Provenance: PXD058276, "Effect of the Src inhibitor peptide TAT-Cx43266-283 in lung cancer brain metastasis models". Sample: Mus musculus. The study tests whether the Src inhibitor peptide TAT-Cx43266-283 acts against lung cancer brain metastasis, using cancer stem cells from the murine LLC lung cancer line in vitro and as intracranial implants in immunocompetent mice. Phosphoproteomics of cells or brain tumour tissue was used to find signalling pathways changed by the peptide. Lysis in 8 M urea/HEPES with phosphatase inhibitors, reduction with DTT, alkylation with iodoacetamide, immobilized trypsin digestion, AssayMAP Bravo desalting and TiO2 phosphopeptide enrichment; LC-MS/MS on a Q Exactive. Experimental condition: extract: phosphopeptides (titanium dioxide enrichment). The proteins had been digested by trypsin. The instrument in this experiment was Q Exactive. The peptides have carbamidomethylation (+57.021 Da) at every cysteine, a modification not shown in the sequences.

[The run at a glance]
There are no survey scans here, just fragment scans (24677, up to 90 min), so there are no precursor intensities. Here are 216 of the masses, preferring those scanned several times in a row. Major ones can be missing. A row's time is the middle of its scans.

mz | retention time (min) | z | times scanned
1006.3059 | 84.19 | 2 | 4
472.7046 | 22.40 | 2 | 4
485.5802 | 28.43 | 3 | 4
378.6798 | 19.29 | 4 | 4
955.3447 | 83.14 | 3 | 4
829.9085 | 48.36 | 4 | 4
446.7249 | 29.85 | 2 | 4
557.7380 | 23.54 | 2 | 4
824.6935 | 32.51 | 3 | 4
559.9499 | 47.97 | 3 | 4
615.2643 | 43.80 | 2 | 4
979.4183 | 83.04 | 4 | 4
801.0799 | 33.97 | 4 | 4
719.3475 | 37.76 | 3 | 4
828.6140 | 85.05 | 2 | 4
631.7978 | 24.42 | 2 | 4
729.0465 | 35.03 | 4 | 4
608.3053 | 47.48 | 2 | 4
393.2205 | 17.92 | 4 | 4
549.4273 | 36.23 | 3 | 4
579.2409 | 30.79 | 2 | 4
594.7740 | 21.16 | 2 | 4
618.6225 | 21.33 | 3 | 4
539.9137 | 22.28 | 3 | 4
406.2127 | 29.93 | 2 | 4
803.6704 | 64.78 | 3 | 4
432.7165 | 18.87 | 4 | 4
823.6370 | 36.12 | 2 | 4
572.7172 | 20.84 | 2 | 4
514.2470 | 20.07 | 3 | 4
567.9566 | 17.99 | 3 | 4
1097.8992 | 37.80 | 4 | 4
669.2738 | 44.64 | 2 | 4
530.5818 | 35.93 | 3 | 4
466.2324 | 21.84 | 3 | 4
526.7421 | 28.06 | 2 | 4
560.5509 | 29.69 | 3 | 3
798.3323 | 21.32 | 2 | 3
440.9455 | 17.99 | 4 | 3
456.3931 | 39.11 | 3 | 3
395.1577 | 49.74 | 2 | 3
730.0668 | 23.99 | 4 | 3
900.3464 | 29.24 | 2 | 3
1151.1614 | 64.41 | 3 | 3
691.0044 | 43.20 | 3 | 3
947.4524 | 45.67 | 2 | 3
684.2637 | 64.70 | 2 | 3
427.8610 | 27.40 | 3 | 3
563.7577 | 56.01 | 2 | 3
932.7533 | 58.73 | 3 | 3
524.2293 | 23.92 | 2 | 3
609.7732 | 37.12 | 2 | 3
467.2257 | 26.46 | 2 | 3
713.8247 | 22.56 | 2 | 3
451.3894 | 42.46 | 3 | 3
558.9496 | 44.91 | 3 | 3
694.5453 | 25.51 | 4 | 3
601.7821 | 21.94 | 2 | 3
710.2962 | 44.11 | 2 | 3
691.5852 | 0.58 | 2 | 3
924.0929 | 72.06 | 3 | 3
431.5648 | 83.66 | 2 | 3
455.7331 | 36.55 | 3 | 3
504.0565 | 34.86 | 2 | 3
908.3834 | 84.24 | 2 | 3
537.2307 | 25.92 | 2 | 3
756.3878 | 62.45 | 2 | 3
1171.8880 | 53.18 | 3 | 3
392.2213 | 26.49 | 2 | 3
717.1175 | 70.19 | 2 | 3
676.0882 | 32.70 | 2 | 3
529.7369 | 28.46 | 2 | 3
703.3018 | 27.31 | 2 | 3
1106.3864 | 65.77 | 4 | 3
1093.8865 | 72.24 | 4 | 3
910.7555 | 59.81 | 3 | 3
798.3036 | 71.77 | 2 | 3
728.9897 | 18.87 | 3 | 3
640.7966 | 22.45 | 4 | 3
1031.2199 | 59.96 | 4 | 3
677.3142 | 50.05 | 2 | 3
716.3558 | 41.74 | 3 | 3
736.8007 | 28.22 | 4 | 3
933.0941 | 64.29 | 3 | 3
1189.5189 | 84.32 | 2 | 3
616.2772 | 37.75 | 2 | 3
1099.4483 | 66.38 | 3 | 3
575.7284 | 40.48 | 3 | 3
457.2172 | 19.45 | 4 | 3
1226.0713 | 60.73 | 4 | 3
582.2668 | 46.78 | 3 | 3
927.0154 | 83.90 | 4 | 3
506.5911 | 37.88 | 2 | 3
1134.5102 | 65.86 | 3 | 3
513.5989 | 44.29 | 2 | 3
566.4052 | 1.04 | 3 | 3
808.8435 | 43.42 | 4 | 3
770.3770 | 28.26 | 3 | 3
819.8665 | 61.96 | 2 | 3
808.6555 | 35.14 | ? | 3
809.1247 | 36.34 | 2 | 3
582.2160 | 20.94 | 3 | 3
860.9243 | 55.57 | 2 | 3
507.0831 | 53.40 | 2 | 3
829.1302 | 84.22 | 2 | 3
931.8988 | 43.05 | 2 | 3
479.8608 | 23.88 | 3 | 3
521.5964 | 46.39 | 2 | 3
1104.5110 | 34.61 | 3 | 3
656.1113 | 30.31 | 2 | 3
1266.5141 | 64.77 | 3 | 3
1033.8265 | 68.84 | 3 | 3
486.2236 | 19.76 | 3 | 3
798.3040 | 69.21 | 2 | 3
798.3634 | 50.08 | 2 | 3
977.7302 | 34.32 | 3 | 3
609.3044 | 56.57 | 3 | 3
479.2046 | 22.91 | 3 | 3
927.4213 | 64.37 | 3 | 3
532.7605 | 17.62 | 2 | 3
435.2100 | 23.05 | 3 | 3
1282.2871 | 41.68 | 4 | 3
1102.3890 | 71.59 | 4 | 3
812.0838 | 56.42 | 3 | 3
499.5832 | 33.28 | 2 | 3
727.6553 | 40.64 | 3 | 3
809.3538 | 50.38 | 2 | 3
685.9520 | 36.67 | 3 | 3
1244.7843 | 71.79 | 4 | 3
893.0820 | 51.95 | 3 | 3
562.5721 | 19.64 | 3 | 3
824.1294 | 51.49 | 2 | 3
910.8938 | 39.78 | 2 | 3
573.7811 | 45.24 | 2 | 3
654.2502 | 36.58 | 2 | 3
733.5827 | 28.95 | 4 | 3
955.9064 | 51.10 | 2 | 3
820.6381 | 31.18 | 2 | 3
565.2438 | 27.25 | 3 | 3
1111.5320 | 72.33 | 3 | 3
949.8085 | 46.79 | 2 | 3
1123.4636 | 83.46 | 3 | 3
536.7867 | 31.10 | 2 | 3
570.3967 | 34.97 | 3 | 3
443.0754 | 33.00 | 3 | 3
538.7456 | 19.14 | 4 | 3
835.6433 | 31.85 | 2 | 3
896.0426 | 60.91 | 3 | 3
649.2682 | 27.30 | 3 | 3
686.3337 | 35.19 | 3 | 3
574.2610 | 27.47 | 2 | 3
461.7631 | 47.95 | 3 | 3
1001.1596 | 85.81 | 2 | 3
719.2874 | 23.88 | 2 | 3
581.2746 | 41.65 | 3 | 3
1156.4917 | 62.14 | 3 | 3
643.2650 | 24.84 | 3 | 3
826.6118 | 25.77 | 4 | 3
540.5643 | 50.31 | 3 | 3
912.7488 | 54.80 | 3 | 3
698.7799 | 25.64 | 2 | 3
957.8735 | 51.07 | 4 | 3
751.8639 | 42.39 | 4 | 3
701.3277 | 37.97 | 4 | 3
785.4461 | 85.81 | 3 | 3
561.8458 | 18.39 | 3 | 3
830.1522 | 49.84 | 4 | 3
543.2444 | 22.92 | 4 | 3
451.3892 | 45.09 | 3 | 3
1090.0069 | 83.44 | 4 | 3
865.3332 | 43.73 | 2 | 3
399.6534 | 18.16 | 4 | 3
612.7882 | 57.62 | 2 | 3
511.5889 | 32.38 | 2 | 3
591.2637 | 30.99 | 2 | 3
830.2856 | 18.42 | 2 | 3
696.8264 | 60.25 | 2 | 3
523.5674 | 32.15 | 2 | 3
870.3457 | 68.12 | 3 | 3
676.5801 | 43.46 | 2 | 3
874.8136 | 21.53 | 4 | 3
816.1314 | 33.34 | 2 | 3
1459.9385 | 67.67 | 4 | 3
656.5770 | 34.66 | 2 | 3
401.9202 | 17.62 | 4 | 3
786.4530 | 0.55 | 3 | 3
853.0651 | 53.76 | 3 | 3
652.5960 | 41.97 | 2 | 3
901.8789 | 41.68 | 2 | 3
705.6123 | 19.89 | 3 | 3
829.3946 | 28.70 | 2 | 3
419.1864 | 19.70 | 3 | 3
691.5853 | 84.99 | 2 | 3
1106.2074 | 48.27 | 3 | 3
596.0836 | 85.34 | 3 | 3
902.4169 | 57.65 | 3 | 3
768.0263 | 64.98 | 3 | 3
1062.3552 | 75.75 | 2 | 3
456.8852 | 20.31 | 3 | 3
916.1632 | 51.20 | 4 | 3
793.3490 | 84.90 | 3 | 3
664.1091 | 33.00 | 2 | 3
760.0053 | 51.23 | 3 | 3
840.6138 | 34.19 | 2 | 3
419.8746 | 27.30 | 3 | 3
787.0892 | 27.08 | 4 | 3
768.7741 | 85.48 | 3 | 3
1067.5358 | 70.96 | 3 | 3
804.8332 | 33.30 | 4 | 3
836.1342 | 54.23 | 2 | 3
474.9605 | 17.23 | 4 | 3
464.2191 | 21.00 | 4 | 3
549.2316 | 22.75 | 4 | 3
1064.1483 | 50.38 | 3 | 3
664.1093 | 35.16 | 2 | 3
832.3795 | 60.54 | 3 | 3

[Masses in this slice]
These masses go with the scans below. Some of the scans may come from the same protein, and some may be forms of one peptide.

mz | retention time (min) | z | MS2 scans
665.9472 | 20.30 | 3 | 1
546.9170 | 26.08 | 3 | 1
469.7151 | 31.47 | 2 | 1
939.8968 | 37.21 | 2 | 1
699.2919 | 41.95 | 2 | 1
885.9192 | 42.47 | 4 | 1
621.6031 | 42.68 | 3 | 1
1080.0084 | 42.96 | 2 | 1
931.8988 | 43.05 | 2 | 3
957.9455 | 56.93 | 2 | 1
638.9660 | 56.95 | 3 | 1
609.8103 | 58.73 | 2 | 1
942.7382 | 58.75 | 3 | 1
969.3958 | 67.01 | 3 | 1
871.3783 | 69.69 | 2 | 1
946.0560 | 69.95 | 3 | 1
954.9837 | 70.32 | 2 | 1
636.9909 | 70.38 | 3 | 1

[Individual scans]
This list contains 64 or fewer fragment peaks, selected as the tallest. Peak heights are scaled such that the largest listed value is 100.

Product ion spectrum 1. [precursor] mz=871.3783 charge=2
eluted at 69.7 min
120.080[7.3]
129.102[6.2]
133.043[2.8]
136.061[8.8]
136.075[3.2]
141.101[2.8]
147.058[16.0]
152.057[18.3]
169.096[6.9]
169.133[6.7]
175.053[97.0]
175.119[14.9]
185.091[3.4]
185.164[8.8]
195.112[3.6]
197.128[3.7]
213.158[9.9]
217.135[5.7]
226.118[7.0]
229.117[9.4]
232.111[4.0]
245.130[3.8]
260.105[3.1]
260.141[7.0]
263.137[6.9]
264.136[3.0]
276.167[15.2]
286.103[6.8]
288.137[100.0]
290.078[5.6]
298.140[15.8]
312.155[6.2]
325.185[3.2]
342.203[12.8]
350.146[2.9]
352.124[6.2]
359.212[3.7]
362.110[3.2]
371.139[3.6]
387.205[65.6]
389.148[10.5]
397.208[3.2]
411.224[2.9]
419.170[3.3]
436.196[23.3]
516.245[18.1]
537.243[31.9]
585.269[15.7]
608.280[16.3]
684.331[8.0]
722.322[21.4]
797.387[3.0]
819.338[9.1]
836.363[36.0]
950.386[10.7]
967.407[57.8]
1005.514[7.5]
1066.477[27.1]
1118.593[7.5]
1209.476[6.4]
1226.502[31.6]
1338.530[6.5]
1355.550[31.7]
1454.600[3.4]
Candidate sequences:
1) [Carbamyl]-MIVECVMNNATCTR (prob. 0.90)
From: Fatty acid-binding protein 5 (Fabp5, Q05816)
Fragment matches: 133.043 [imm(C(cam))], 147.058 [a1], 175.053 [b1], 175.119 [y1], 185.164 [internal IV-CO], 213.158 [internal IV], 229.117 [internal VE], 232.111 [internal CV-CO], 260.105 [internal CV], 260.141 [a2], 276.167 [y2], 288.137 [b2], 290.078 [internal EC], 342.203 [internal IVE], 359.212 [a3], 371.139 [internal VEC-H2O], 387.205 [b3], 389.148 [internal VEC], 419.170 [y3-NH3], 436.196 [y3], 516.245 [b4], 537.243 [y4], 608.280 [y5], 722.322 [y6], 819.338 [y7-NH3], 836.363 [y7], 950.386 [y8-NH3], 967.407 [y8], 1066.477 [y9], 1209.476 [y10-NH3], 1226.502 [y10], 1338.530 [y11-NH3], 1355.550 [y11], 1454.600 [y12]

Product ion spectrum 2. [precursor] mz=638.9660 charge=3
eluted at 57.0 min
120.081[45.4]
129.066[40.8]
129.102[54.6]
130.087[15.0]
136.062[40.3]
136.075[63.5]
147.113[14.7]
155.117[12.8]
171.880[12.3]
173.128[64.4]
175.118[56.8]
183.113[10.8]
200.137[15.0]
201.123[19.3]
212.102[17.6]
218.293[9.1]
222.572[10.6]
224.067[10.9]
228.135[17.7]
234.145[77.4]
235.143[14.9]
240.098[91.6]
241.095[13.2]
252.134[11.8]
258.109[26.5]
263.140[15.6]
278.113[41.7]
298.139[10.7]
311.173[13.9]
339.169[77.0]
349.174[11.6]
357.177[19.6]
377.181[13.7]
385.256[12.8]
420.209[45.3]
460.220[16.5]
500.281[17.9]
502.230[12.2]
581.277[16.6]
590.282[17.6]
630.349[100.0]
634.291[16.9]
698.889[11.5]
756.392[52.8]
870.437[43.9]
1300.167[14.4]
Candidate sequences:
1) EQVYNISINGS[Phospho]PLADSK (prob. 0.99)
From: Borealin (Cdca8, Q8BHX3)
Fragment matches: 129.102 [y1-H2O], 130.087 [y1-NH3], 136.075 [imm(Y)], 147.113 [y1], 173.128 [internal IS-CO], 183.113 [internal IS-H2O], 201.123 [internal IS], 228.135 [internal QV], 234.145 [y2], 235.143 [internal VY-CO], 240.098 [b2-H2O], 258.109 [b2], 263.140 [internal VY], 278.113 [internal YN], 339.169 [b3-H2O], 349.174 [y3], 357.177 [b3], 377.181 [internal VYN], 420.209 [y4], 502.230 [b4-H2O], 630.349 [y6], 634.291 [b5], 756.392 [y8-H3PO4], 870.437 [y9-H3PO4]

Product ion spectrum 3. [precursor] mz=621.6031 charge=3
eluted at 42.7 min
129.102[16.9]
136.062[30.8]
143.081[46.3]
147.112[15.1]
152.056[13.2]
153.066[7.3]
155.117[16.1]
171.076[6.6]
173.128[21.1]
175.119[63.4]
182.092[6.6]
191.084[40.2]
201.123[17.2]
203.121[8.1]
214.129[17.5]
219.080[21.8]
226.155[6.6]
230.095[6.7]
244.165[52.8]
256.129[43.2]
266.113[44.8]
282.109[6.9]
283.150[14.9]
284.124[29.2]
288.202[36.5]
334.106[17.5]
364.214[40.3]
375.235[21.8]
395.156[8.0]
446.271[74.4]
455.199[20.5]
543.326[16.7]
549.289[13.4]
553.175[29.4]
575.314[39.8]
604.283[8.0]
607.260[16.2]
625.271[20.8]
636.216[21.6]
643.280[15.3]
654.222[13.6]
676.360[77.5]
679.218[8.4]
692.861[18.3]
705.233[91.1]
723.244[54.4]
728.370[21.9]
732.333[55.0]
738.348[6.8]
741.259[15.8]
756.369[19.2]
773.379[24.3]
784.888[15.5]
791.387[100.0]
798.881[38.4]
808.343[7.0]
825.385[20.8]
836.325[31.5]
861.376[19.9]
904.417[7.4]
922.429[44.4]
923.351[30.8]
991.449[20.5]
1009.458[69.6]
Candidate sequences:
1) RGS[Phospho]GDTSISMDTEASIR (prob. 0.99)
From: Leucine-rich repeat flightless-interacting protein 1 (Lrrfip1, Q3UZ39)
Fragment matches: 173.128 [internal SI-CO], 175.119 [y1], 191.084 [internal SM-CO], 201.123 [internal SI], 214.129 [b2], 219.080 [internal SM], 283.150 [b3-H3PO4], 288.202 [y2], 334.106 [internal SMD], 375.235 [y3], 446.271 [y4], 455.199 [b5-H3PO4], 553.175 [b5], 575.314 [y5], 636.216 [b6-H2O], 643.280 [b7-H3PO4], 654.222 [b6], 676.360 [y6], 723.244 [b7-H2O], 741.259 [b7], 756.369 [b8-H3PO4], 773.379 [y7-H2O], 791.387 [y7], 836.325 [b8-H2O], 904.417 [y8-H2O], 922.429 [y8], 991.449 [y9-H2O], 1009.458 [y9]

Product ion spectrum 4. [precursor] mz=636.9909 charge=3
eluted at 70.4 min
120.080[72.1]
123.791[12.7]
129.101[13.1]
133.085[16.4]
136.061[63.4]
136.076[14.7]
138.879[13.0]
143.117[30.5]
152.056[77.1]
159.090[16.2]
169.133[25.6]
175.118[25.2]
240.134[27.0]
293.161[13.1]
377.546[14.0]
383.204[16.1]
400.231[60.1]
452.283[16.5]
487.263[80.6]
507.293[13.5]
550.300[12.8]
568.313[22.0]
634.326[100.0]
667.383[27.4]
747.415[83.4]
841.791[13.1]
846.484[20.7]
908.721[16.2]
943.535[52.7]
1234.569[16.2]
Candidate sequences:
1) GLSLGSAVNS[Phospho]PVLFSPAGR (prob. 0.40)
2) GLS[Phospho]LGSAVNSPVLFSPAGR (prob. 0.25)
3) GLSLGS[Phospho]AVNSPVLFSPAGR (prob. 0.20)
The doubt is over which residue is modified.
From: Nuclear pore complex protein Nup133 (Nup133, Q8R0G9)
Fragment matches for the first candidate: 120.080 [imm(F)], 143.117 [a2], 175.118 [y1], 240.134 [b3-H2O], 383.204 [y4-NH3], 400.231 [y4], 487.263 [y5], 568.313 [b7-H2O], 634.326 [y6], 667.383 [b8-H2O], 747.415 [y7], 846.484 [y8], 943.535 [y9]

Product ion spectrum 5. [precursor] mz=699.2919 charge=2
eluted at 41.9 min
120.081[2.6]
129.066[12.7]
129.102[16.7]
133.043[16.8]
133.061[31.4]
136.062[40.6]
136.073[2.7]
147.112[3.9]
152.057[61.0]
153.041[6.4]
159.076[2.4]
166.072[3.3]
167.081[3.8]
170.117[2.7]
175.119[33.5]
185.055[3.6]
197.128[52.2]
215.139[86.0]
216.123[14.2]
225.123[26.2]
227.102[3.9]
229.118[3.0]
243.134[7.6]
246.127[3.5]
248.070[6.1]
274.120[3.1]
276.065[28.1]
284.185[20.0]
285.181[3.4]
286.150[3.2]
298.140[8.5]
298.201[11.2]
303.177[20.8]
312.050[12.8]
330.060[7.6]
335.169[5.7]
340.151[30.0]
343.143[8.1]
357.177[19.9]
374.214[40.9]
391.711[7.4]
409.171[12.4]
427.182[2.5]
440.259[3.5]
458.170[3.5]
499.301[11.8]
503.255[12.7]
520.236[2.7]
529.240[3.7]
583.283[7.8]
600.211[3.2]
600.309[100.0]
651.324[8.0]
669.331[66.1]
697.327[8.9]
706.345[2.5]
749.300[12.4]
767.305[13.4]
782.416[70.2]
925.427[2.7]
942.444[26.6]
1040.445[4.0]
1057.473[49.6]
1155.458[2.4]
Candidate sequences:
1) EIDCLS[Phospho]PEAQR (prob. 0.99)
From: Leucine-rich repeat flightless-interacting protein 1 (Lrrfip1, Q3UZ39)
Fragment matches: 133.043 [imm(C(cam))], 175.119 [y1], 215.139 [a2], 225.123 [b2-H2O], 227.102 [internal PE], 229.118 [internal ID], 243.134 [b2], 246.127 [internal CL-CO], 248.070 [internal DC-CO], 274.120 [internal CL], 276.065 [internal DC], 286.150 [y2-NH3], 298.140 [internal PEA], 303.177 [y2], 335.169 [y6-H3PO4(2+)], 340.151 [b3-H2O], 374.214 [y3], 391.711 [y7-H3PO4(2+)], 503.255 [y4], 529.240 [y9-H3PO4(2+)], 583.283 [y5-NH3], 600.309 [y5], 669.331 [y6-H3PO4], 749.300 [y6-H2O], 767.305 [y6], 782.416 [y7-H3PO4], 942.444 [y8-H3PO4], 1057.473 [y9-H3PO4], 1155.458 [y9]

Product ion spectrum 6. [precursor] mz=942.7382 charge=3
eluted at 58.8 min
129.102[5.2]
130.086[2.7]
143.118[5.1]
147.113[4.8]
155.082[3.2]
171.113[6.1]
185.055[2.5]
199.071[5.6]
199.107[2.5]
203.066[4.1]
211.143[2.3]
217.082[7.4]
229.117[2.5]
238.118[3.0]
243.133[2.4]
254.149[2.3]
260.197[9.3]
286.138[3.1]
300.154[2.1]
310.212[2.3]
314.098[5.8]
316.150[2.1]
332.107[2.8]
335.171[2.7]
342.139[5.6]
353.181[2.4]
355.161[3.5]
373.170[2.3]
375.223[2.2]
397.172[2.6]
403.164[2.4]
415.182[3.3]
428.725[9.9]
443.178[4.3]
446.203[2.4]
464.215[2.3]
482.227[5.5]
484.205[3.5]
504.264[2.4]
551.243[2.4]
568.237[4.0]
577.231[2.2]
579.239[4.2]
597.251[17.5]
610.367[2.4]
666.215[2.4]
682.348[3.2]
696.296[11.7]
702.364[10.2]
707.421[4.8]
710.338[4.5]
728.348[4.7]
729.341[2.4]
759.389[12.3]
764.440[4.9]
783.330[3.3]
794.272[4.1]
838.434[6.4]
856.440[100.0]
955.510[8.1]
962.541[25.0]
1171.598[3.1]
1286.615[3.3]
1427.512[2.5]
Candidate sequences:
1) ASNS[Phospho]PEQSSCLEGLDSEVPGPTEDLK (prob. 0.85)
2) AS[Phospho]NSPEQSSCLEGLDSEVPGPTEDLK (prob. 0.15)
The doubt is over which residue is modified.
From: Leucine-rich repeat flightless-interacting protein 1 (Lrrfip1, Q3UZ39)
Fragment matches for the first candidate: 129.102 [y1-H2O], 130.086 [y1-NH3], 143.118 [internal GL-CO], 147.113 [y1], 155.082 [internal PG], 171.113 [internal GL], 185.055 [internal DS-H2O], 199.071 [internal SE-H2O], 199.107 [internal PT], 203.066 [internal DS], 217.082 [internal SE], 229.117 [internal LD], 243.133 [internal LE], 254.149 [internal VPG], 260.197 [y2], 286.138 [internal GLD], 300.154 [internal LEG], 314.098 [internal DSE-H2O], 316.150 [internal LDS], 332.107 [internal DSE], 342.139 [b4-H3PO4], 353.181 [internal PGPT], 355.161 [internal PEQ], 373.170 [internal GLDS], 375.223 [y3], 403.164 [internal CLE], 415.182 [internal EGLD], 428.725 [y8(2+)], 443.178 [internal PTED], 482.227 [internal PGPTE], 504.264 [y4], 568.237 [b6-H3PO4], 597.251 [internal PGPTED], 666.215 [b6], 696.296 [b7-H3PO4], 702.364 [y6], 759.389 [y7], 783.330 [b8-H3PO4], 794.272 [b7], 838.434 [y8-H2O], 856.440 [y8], 955.510 [y9], 1171.598 [y11], 1286.615 [y12], 1427.512 [b13]

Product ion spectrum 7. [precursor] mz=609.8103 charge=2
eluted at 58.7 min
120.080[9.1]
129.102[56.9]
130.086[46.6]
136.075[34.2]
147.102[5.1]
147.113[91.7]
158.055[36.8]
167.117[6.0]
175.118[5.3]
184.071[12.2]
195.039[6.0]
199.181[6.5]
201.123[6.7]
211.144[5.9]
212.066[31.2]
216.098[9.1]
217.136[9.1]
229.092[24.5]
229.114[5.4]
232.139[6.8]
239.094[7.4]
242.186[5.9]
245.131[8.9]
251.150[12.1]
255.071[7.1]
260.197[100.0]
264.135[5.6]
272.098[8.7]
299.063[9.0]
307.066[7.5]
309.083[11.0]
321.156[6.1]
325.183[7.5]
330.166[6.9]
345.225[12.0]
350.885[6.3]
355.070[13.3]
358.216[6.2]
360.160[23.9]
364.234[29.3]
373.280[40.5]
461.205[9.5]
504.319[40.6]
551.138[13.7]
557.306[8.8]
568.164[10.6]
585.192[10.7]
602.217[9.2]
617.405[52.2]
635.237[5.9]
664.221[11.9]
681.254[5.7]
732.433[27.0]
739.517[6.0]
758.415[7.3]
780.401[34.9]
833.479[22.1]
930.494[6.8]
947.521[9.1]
Candidate sequences: unassigned

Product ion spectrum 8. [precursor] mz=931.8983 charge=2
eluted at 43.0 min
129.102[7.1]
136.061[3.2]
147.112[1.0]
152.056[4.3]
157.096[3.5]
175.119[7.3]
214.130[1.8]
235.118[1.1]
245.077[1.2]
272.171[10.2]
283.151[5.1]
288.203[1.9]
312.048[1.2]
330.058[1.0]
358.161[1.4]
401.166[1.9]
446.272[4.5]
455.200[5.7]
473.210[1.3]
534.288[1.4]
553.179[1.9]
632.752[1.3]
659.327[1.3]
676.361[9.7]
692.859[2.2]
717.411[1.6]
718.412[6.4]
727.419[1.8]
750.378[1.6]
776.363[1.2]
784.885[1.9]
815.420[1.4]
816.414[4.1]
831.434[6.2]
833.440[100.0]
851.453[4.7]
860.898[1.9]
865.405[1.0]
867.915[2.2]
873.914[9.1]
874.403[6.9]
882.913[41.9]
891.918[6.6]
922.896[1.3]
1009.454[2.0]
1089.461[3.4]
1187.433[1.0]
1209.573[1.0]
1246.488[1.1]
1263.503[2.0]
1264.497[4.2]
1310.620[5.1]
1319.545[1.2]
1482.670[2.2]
Same neutral mass as scan 3, in a different charge state and at about the same time. Recurring here: that scan's b2, b5, y1, y2, y4, y6 and y9.
Candidate sequences:
1) RGS[Phospho]GDTSISMDTEASIR (prob. 0.99)
From: Leucine-rich repeat flightless-interacting protein 1 (Lrrfip1, Q3UZ39)
Fragment matches: 175.119 [y1], 214.130 [b2], 283.151 [b3-H3PO4], 288.203 [y2], 446.272 [y4], 455.200 [b5-H3PO4], 553.179 [b5], 659.327 [y6-NH3], 676.361 [y6], 882.913 [p-H3PO4(2+)], 922.896 [p-H2O(2+)], 1009.454 [y9], 1089.461 [b11-H3PO4], 1187.433 [b11], 1209.573 [y11], 1310.620 [y12], 1319.545 [b13-H3PO4], 1482.670 [y14]

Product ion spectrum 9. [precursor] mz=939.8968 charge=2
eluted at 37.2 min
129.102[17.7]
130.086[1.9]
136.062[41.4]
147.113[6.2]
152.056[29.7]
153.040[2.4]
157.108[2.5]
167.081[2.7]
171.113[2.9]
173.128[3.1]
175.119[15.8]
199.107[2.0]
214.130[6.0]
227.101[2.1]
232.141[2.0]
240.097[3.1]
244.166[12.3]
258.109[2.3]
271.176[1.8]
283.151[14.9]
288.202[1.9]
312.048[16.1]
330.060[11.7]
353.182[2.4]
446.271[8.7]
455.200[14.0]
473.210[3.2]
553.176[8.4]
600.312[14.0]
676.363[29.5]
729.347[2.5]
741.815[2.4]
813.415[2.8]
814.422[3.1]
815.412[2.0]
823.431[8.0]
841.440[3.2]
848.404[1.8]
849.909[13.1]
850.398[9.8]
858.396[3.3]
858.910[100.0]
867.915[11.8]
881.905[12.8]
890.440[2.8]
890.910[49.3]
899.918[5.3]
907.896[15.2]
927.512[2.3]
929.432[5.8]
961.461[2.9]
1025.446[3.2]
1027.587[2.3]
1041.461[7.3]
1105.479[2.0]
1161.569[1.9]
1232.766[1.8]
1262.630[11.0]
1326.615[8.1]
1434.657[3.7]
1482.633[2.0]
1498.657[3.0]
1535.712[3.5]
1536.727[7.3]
Compared with scan 3, this peptide measures about 15.99 Da heavier. The peaks in common include scan 3's b2, b5, y1, y2, y4 and y6. Shifted by that mass: scan 3's y9 to 1025.446.
Candidate sequences:
1) RGS[Phospho]GDTSISM[Oxidation]DTEASIR (prob. 0.99)
From: Leucine-rich repeat flightless-interacting protein 1 (Lrrfip1, Q3UZ39)
Fragment matches: 157.108 [y1-H2O], 175.119 [y1], 214.130 [b2], 271.176 [y2-NH3], 283.151 [b3-H3PO4], 288.202 [y2], 446.271 [y4], 455.200 [b5-H3PO4], 553.176 [b5], 676.363 [y6], 890.910 [p-H3PO4(2+)], 907.896 [p-CH4SO(2+)], 961.461 [y9-CH4SO], 1025.446 [y9], 1161.569 [y11-CH4SO], 1326.615 [y12], 1498.657 [y14]

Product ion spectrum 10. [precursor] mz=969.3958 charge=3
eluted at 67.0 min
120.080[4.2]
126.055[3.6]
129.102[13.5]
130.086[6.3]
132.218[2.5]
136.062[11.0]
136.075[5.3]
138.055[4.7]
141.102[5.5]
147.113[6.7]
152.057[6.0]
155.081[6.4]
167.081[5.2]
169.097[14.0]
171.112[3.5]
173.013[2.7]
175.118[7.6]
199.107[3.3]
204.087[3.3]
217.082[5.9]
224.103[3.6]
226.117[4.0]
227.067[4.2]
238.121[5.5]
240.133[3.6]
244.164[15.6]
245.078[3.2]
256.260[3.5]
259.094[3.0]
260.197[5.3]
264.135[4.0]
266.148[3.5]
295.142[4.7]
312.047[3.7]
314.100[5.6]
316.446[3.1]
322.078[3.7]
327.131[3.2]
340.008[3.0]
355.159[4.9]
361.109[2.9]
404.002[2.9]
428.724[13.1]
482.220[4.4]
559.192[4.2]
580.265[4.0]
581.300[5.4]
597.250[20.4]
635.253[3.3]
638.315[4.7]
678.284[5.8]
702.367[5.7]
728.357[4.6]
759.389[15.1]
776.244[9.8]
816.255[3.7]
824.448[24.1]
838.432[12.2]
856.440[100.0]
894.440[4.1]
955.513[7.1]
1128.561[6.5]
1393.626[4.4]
Candidate sequences:
1) ASNS[Phospho]PEQSSCLEGLDS[Phospho]EVPGPTEDLK (prob. 0.25)
2) ASNS[Phospho]PEQS[Phospho]SCLEGLDSEVPGPTEDLK (prob. 0.05)
3) ASNS[Phospho]PEQSS[Phospho]CLEGLDSEVPGPTEDLK (prob. 0.05)
4) AS[Phospho]NSPEQSSCLEGLDS[Phospho]EVPGPTEDLK (prob. 0.05)
The doubt is over which residue is modified.
From: Leucine-rich repeat flightless-interacting protein 1 (Lrrfip1, Q3UZ39), if the peptide is right
Fragment matches for the first candidate: 129.102 [y1-H2O], 130.086 [y1-NH3], 147.113 [y1], 260.197 [y2], 355.159 [internal PEQ], 428.724 [y8(2+)], 597.250 [internal PGPTED], 702.367 [y6], 759.389 [y7], 838.432 [y8-H2O], 856.440 [y8], 955.513 [y9]

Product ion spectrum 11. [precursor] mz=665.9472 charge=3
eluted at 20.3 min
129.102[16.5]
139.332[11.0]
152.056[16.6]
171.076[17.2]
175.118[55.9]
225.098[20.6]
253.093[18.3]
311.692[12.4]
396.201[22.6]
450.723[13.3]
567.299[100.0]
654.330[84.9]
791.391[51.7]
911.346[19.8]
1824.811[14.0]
Candidate sequences:
1) STANHDSES[Phospho]PVHSPSAHR (prob. 0.20)
2) S[Phospho]TANHDSESPVHSPSAHR (prob. 0.20)
3) ST[Phospho]ANHDSESPVHSPSAHR (prob. 0.10)
4) STANHDS[Phospho]ESPVHSPSAHR (prob. 0.05)
The doubt is over which residue is modified.
From: Lysosomal-trafficking regulator (Lyst, P97412), if the peptide is right
Fragment matches for the first candidate: 171.076 [b2-H2O], 175.118 [y1], 225.098 [internal HS], 253.093 [internal HD], 396.201 [y7(2+)], 567.299 [y5], 654.330 [y6], 791.391 [y7]

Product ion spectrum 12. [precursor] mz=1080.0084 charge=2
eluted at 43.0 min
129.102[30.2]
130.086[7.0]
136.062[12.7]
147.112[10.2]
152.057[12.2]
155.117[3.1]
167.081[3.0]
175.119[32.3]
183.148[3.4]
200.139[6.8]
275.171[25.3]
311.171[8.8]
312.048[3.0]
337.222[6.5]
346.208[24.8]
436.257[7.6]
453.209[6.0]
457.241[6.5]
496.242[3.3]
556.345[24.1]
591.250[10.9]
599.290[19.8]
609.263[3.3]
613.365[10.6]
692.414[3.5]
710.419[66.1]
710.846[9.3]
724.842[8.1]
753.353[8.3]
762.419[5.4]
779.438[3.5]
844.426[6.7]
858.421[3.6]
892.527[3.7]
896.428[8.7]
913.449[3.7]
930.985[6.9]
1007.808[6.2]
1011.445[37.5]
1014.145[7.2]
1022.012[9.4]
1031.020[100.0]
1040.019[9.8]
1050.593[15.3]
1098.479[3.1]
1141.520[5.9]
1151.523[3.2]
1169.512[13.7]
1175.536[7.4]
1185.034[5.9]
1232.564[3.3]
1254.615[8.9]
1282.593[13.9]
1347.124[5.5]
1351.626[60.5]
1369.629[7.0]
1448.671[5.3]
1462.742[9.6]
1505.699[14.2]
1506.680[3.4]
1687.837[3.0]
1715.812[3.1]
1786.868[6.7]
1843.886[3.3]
Candidate sequences:
1) AENQRPAEDSALS[Phospho]PGPLAGAK (prob. 0.99)
From: Leucine-rich repeat flightless-interacting protein 1 (Lrrfip1, Q3UZ39)
Fragment matches: 129.102 [y1-H2O], 130.086 [y1-NH3], 147.112 [y1], 200.139 [y2-H2O], 275.171 [y3], 346.208 [y4], 436.257 [internal PGPLA], 556.345 [y6], 599.290 [b5], 613.365 [y7], 710.419 [y8], 724.842 [b14-H3PO4(2+)], 753.353 [b15-H3PO4(2+)], 779.438 [y9-H3PO4], 858.421 [b17-H3PO4(2+)], 892.527 [y10-H3PO4], 896.428 [b8], 930.985 [y19-H3PO4(2+)], 1011.445 [b9], 1031.020 [p-H3PO4(2+)], 1050.593 [y12-H3PO4], 1098.479 [b10], 1141.520 [a11], 1169.512 [b11], 1282.593 [b12], 1351.626 [b13-H3PO4], 1448.671 [b14-H3PO4], 1462.742 [y16-H3PO4], 1505.699 [b15-H3PO4], 1786.868 [b18-H3PO4], 1843.886 [b19-H3PO4]

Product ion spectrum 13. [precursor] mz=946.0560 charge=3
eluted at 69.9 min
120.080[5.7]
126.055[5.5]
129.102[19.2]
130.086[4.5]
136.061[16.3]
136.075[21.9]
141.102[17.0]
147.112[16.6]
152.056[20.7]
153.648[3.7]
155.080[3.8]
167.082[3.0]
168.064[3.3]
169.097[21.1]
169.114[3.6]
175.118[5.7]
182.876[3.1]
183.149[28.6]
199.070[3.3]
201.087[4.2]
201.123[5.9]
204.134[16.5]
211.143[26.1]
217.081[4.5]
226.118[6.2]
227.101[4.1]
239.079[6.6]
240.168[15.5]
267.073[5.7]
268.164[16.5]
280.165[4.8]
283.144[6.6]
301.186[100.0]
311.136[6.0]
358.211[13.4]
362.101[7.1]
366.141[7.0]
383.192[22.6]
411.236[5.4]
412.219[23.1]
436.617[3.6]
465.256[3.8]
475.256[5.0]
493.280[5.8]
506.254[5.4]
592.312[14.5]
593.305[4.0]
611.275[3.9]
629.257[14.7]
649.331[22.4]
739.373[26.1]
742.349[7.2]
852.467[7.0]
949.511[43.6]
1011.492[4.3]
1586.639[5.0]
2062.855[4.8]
Candidate sequences:
1) S[Phospho]VVDMDLEDTDDGDDNAPLFYQPGK (prob. 0.99)
From: E3 ubiquitin-protein ligase UBR5 (Ubr5, Q80TP3)
Fragment matches: 120.080 [imm(F)], 129.102 [y1-H2O], 130.086 [y1-NH3], 136.075 [imm(Y)], 147.112 [y1], 155.080 [internal PG], 169.097 [b2-H3PO4], 183.149 [internal PL-CO], 199.070 [internal DT-H2O], 204.134 [y2], 211.143 [internal PL], 217.081 [internal DT], 226.118 [internal QP], 239.079 [a2], 267.073 [b2], 268.164 [b3-H3PO4], 283.144 [internal FY-CO], 301.186 [y3], 311.136 [internal FY], 358.211 [internal PLF], 362.101 [internal DMD], 366.141 [b3], 383.192 [b4-H3PO4], 411.236 [y4-H2O], 412.219 [y4-NH3], 475.256 [y8(2+)], 592.312 [y5], 629.257 [b6-H3PO4], 649.331 [internal PLFYQ], 739.373 [y6], 742.349 [b7-H3PO4], 852.467 [y7], 949.511 [y8]

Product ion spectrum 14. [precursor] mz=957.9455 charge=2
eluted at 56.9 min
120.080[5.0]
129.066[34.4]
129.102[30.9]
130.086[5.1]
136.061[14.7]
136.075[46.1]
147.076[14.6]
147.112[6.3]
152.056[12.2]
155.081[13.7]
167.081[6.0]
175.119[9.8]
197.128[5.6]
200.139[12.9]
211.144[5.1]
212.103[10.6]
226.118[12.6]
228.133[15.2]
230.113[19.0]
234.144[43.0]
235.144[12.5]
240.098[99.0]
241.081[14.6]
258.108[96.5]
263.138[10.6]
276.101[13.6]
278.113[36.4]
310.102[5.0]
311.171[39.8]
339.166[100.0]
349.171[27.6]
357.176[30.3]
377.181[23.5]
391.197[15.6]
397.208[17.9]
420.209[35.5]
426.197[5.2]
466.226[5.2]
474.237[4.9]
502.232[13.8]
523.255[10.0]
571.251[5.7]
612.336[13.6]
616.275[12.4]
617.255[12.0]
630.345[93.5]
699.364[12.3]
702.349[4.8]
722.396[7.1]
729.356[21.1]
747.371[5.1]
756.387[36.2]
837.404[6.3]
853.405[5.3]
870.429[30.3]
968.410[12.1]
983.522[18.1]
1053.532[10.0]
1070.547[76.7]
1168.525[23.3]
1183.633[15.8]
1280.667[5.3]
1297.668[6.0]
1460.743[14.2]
Same neutral mass as scan 2, in a different charge state and at about the same time. The peaks in common include scan 2's b2, b3, y1, y2, y3, y4 and y6.
Candidate sequences:
1) EQVYNISINGS[Phospho]PLADSK (prob. 0.99)
From: Borealin (Cdca8, Q8BHX3)
Fragment matches: 129.102 [y1-H2O], 130.086 [y1-NH3], 136.075 [imm(Y)], 147.112 [y1], 200.139 [internal QV-CO], 211.144 [internal PL], 228.133 [internal QV], 230.113 [a2], 234.144 [y2], 235.144 [internal VY-CO], 240.098 [b2-H2O], 241.081 [b2-NH3], 258.108 [b2], 263.138 [internal VY], 278.113 [internal YN], 339.166 [b3-H2O], 349.171 [y3], 357.176 [b3], 377.181 [internal VYN], 391.197 [internal QVY], 397.208 [internal PLAD], 420.209 [y4], 502.232 [b4-H2O], 612.336 [y6-H2O], 616.275 [b5-H2O], 617.255 [b5-NH3], 630.345 [y6], 699.364 [y7-H3PO4], 729.356 [b6-H2O], 747.371 [b6], 756.387 [y8-H3PO4], 870.429 [y9-H3PO4], 968.410 [y9], 983.522 [y10-H3PO4], 1070.547 [y11-H3PO4], 1168.525 [y11], 1183.633 [y12-H3PO4], 1297.668 [y13-H3PO4], 1460.743 [y14-H3PO4]

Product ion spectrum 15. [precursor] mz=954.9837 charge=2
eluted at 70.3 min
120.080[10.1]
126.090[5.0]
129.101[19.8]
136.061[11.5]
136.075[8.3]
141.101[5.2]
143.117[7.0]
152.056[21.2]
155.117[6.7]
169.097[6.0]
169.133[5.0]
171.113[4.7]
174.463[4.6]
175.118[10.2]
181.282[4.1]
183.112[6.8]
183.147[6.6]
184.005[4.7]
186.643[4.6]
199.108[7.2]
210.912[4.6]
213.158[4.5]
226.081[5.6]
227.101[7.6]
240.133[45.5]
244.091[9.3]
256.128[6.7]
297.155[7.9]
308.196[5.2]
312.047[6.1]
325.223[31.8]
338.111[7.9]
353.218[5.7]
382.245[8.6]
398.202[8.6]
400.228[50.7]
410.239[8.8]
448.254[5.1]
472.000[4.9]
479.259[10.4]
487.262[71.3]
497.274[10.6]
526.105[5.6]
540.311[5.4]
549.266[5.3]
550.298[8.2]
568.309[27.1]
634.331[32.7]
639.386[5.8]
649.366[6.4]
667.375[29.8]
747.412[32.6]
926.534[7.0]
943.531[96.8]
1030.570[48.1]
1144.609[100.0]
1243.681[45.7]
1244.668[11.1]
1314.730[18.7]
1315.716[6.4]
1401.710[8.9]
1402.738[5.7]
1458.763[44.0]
Candidate sequences:
1) GLS[Phospho]LGSAVNSPVLFSPAGR (prob. 0.99)
From: Nuclear pore complex protein Nup133 (Nup133, Q8R0G9)
Fragment matches: 120.080 [imm(F)], 141.101 [internal PA-CO], 143.117 [a2], 169.097 [internal PA], 171.113 [b2], 175.118 [y1], 213.158 [internal VL], 240.133 [b3-H3PO4], 256.128 [internal SPA], 338.111 [b3], 353.218 [b4-H3PO4], 398.202 [internal VNSP], 400.228 [y4], 410.239 [b5-H3PO4], 487.262 [y5], 497.274 [b6-H3PO4], 568.309 [b7-H3PO4], 634.331 [y6], 667.375 [b8-H3PO4], 747.412 [y7], 943.531 [y9], 1030.570 [y10], 1144.609 [y11], 1243.681 [y12], 1314.730 [y13], 1458.763 [y15]

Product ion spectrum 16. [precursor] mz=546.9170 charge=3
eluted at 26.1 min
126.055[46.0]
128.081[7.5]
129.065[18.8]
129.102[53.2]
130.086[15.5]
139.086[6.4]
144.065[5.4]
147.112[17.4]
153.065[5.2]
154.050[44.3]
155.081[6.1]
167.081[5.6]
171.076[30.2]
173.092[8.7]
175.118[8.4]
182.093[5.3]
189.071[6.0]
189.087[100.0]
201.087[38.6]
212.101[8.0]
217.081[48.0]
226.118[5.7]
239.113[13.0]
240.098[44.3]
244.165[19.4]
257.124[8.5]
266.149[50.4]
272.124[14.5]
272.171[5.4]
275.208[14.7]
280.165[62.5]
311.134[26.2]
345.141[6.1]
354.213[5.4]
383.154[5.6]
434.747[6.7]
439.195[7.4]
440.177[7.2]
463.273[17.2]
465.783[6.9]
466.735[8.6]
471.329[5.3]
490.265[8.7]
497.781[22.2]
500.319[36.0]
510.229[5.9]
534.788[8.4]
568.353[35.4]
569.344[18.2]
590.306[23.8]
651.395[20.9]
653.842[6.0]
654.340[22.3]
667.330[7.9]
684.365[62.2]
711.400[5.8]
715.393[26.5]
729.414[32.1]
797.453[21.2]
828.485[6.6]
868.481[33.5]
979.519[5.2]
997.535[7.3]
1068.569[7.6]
Candidate sequences:
1) SEQQAEALDS[Phospho]PQKK (prob. 0.99)
From: Leucine-rich repeat flightless-interacting protein 1 (Lrrfip1, Q3UZ39)
Fragment matches: 129.102 [y1-H2O], 130.086 [y1-NH3], 147.112 [y1], 189.087 [a2], 217.081 [b2], 272.124 [internal AEA], 275.208 [y2], 345.141 [b3], 354.213 [internal PQK], 434.747 [y8-H3PO4(2+)], 500.319 [y4], 534.788 [y10-H3PO4(2+)], 569.344 [y5-H3PO4], 684.365 [y6-H3PO4], 797.453 [y7-H3PO4], 868.481 [y8-H3PO4], 997.535 [y9-H3PO4], 1068.569 [y10-H3PO4]

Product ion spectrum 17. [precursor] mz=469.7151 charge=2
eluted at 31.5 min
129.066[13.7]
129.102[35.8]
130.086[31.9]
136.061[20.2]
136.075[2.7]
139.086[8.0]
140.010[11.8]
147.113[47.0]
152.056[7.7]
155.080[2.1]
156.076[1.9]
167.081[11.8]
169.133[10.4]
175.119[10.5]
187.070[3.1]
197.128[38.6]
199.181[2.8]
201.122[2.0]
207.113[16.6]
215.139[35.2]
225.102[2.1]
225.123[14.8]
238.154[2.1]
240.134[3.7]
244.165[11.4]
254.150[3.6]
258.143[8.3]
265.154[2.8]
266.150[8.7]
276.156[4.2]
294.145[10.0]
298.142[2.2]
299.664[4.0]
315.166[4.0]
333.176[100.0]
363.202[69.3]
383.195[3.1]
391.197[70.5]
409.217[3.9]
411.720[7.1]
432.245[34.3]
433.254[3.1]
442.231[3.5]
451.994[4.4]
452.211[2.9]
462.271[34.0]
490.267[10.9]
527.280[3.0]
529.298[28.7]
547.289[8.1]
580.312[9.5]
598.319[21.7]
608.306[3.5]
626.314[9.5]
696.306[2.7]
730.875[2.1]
Candidate sequences:
1) EIS[Phospho]PVGEK (prob. 0.99)
From: Leucine-rich repeat flightless-interacting protein 1 (Lrrfip1, Q3UZ39)
Fragment matches: 129.102 [y1-H2O], 130.086 [y1-NH3], 147.113 [y1], 169.133 [internal PV-CO], 187.070 [internal GE], 197.128 [internal PV], 215.139 [a2], 225.123 [b2-H2O], 254.150 [internal PVG], 258.143 [y2-H2O], 265.154 [y5(2+)], 276.156 [y2], 299.664 [y6-H3PO4(2+)], 315.166 [y3-H2O], 333.176 [y3], 383.195 [internal PVGE], 432.245 [y4], 529.298 [y5], 598.319 [y6-H3PO4]

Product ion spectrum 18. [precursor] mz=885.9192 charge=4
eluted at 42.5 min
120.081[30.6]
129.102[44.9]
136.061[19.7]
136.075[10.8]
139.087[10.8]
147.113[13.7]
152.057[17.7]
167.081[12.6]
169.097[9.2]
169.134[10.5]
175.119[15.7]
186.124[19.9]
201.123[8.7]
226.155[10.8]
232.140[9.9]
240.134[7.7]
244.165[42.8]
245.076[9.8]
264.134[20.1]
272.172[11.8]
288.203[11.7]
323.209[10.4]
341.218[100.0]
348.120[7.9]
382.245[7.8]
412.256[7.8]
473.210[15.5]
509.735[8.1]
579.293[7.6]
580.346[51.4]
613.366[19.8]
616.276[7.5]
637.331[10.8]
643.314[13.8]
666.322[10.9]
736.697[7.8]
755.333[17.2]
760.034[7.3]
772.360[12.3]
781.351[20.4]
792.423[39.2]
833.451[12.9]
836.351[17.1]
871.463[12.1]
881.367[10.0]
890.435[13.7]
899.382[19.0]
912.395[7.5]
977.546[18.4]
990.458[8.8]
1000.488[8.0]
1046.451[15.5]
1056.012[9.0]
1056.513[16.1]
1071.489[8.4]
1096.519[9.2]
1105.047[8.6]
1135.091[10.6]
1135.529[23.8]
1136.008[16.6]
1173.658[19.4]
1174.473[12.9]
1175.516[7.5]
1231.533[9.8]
Candidate sequences:
1) GS[Phospho]IDREDGSFQGPTGNQHIYQPVGKPDPAAPPK (prob. 0.80)
2) GSIDREDGS[Phospho]FQGPTGNQHIYQPVGKPDPAAPPK (prob. 0.10)
The doubt is over which residue is modified.
From: Focal adhesion kinase 1 (Ptk2, P34152)
Fragment matches for the first candidate: 120.081 [imm(F)], 129.102 [y1-H2O], 136.075 [imm(Y)], 147.113 [y1], 169.097 [internal PA], 186.124 [internal GK], 226.155 [y2-H2O], 240.134 [b3-H3PO4], 244.165 [y2], 245.076 [internal ED], 323.209 [y3-H2O], 341.218 [y3], 382.245 [internal PVGK], 412.256 [y4], 580.346 [y6], 616.276 [b12-H3PO4(2+)], 755.333 [b7-H3PO4], 792.423 [y8], 899.382 [b9-H3PO4], 977.546 [y10], 1046.451 [b10-H3PO4], 1071.489 [b20-H3PO4(2+)], 1135.091 [y22(2+)], 1173.658 [y12], 1231.533 [b12-H3PO4]

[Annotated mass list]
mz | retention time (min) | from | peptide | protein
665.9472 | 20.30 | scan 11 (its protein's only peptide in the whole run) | STANHDSES[Phospho]PVHSPSAHR (only a guess) | Lyst, if the peptide is right (rests on one peptide)
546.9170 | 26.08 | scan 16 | SEQQAEALDS[Phospho]PQKK | Lrrfip1
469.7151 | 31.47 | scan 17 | EIS[Phospho]PVGEK | Lrrfip1
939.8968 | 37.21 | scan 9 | RGS[Phospho]GDTSISM[Oxidation]DTEASIR | Lrrfip1
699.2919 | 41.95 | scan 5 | EIDCLS[Phospho]PEAQR | Lrrfip1
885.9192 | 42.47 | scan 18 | GS[Phospho]IDREDGSFQGPTGNQHIYQPVGKPDPAAPPK (site uncertain) | Ptk2
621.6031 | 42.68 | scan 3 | RGS[Phospho]GDTSISMDTEASIR | Lrrfip1
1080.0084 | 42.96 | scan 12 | AENQRPAEDSALS[Phospho]PGPLAGAK | Lrrfip1
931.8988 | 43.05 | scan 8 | RGS[Phospho]GDTSISMDTEASIR | Lrrfip1
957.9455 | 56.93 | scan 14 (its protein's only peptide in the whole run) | EQVYNISINGS[Phospho]PLADSK | Cdca8 (rests on one peptide)
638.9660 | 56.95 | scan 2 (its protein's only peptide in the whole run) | EQVYNISINGS[Phospho]PLADSK | Cdca8 (rests on one peptide)
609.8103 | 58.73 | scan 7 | no label | -
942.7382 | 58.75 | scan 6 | ASNS[Phospho]PEQSSCLEGLDSEVPGPTEDLK (site uncertain) | Lrrfip1
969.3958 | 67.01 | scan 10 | ASNS[Phospho]PEQSSCLEGLDS[Phospho]EVPGPTEDLK (only a guess) | Lrrfip1, if the peptide is right
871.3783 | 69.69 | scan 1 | [Carbamyl]-MIVECVMNNATCTR | Fabp5
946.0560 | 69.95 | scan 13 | S[Phospho]VVDMDLEDTDDGDDNAPLFYQPGK | Ubr5
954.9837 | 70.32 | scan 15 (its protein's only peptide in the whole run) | GLS[Phospho]LGSAVNSPVLFSPAGR | Nup133 (rests on one peptide)
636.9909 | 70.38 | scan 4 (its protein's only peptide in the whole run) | GLSLGSAVNS[Phospho]PVLFSPAGR (site uncertain) | Nup133 (rests on one peptide)

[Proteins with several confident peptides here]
- Scans 3, 5, 6, 8, 9, 12, 16 and 17: 6 peptides of Leucine-rich repeat flightless-interacting protein 1 (Lrrfip1, Q3UZ39). These scans cover residues 11-21, 86-102, 290-310, 345-370, 538-551 and 656-663 of its 729 residues. Scan 10 may belong here too.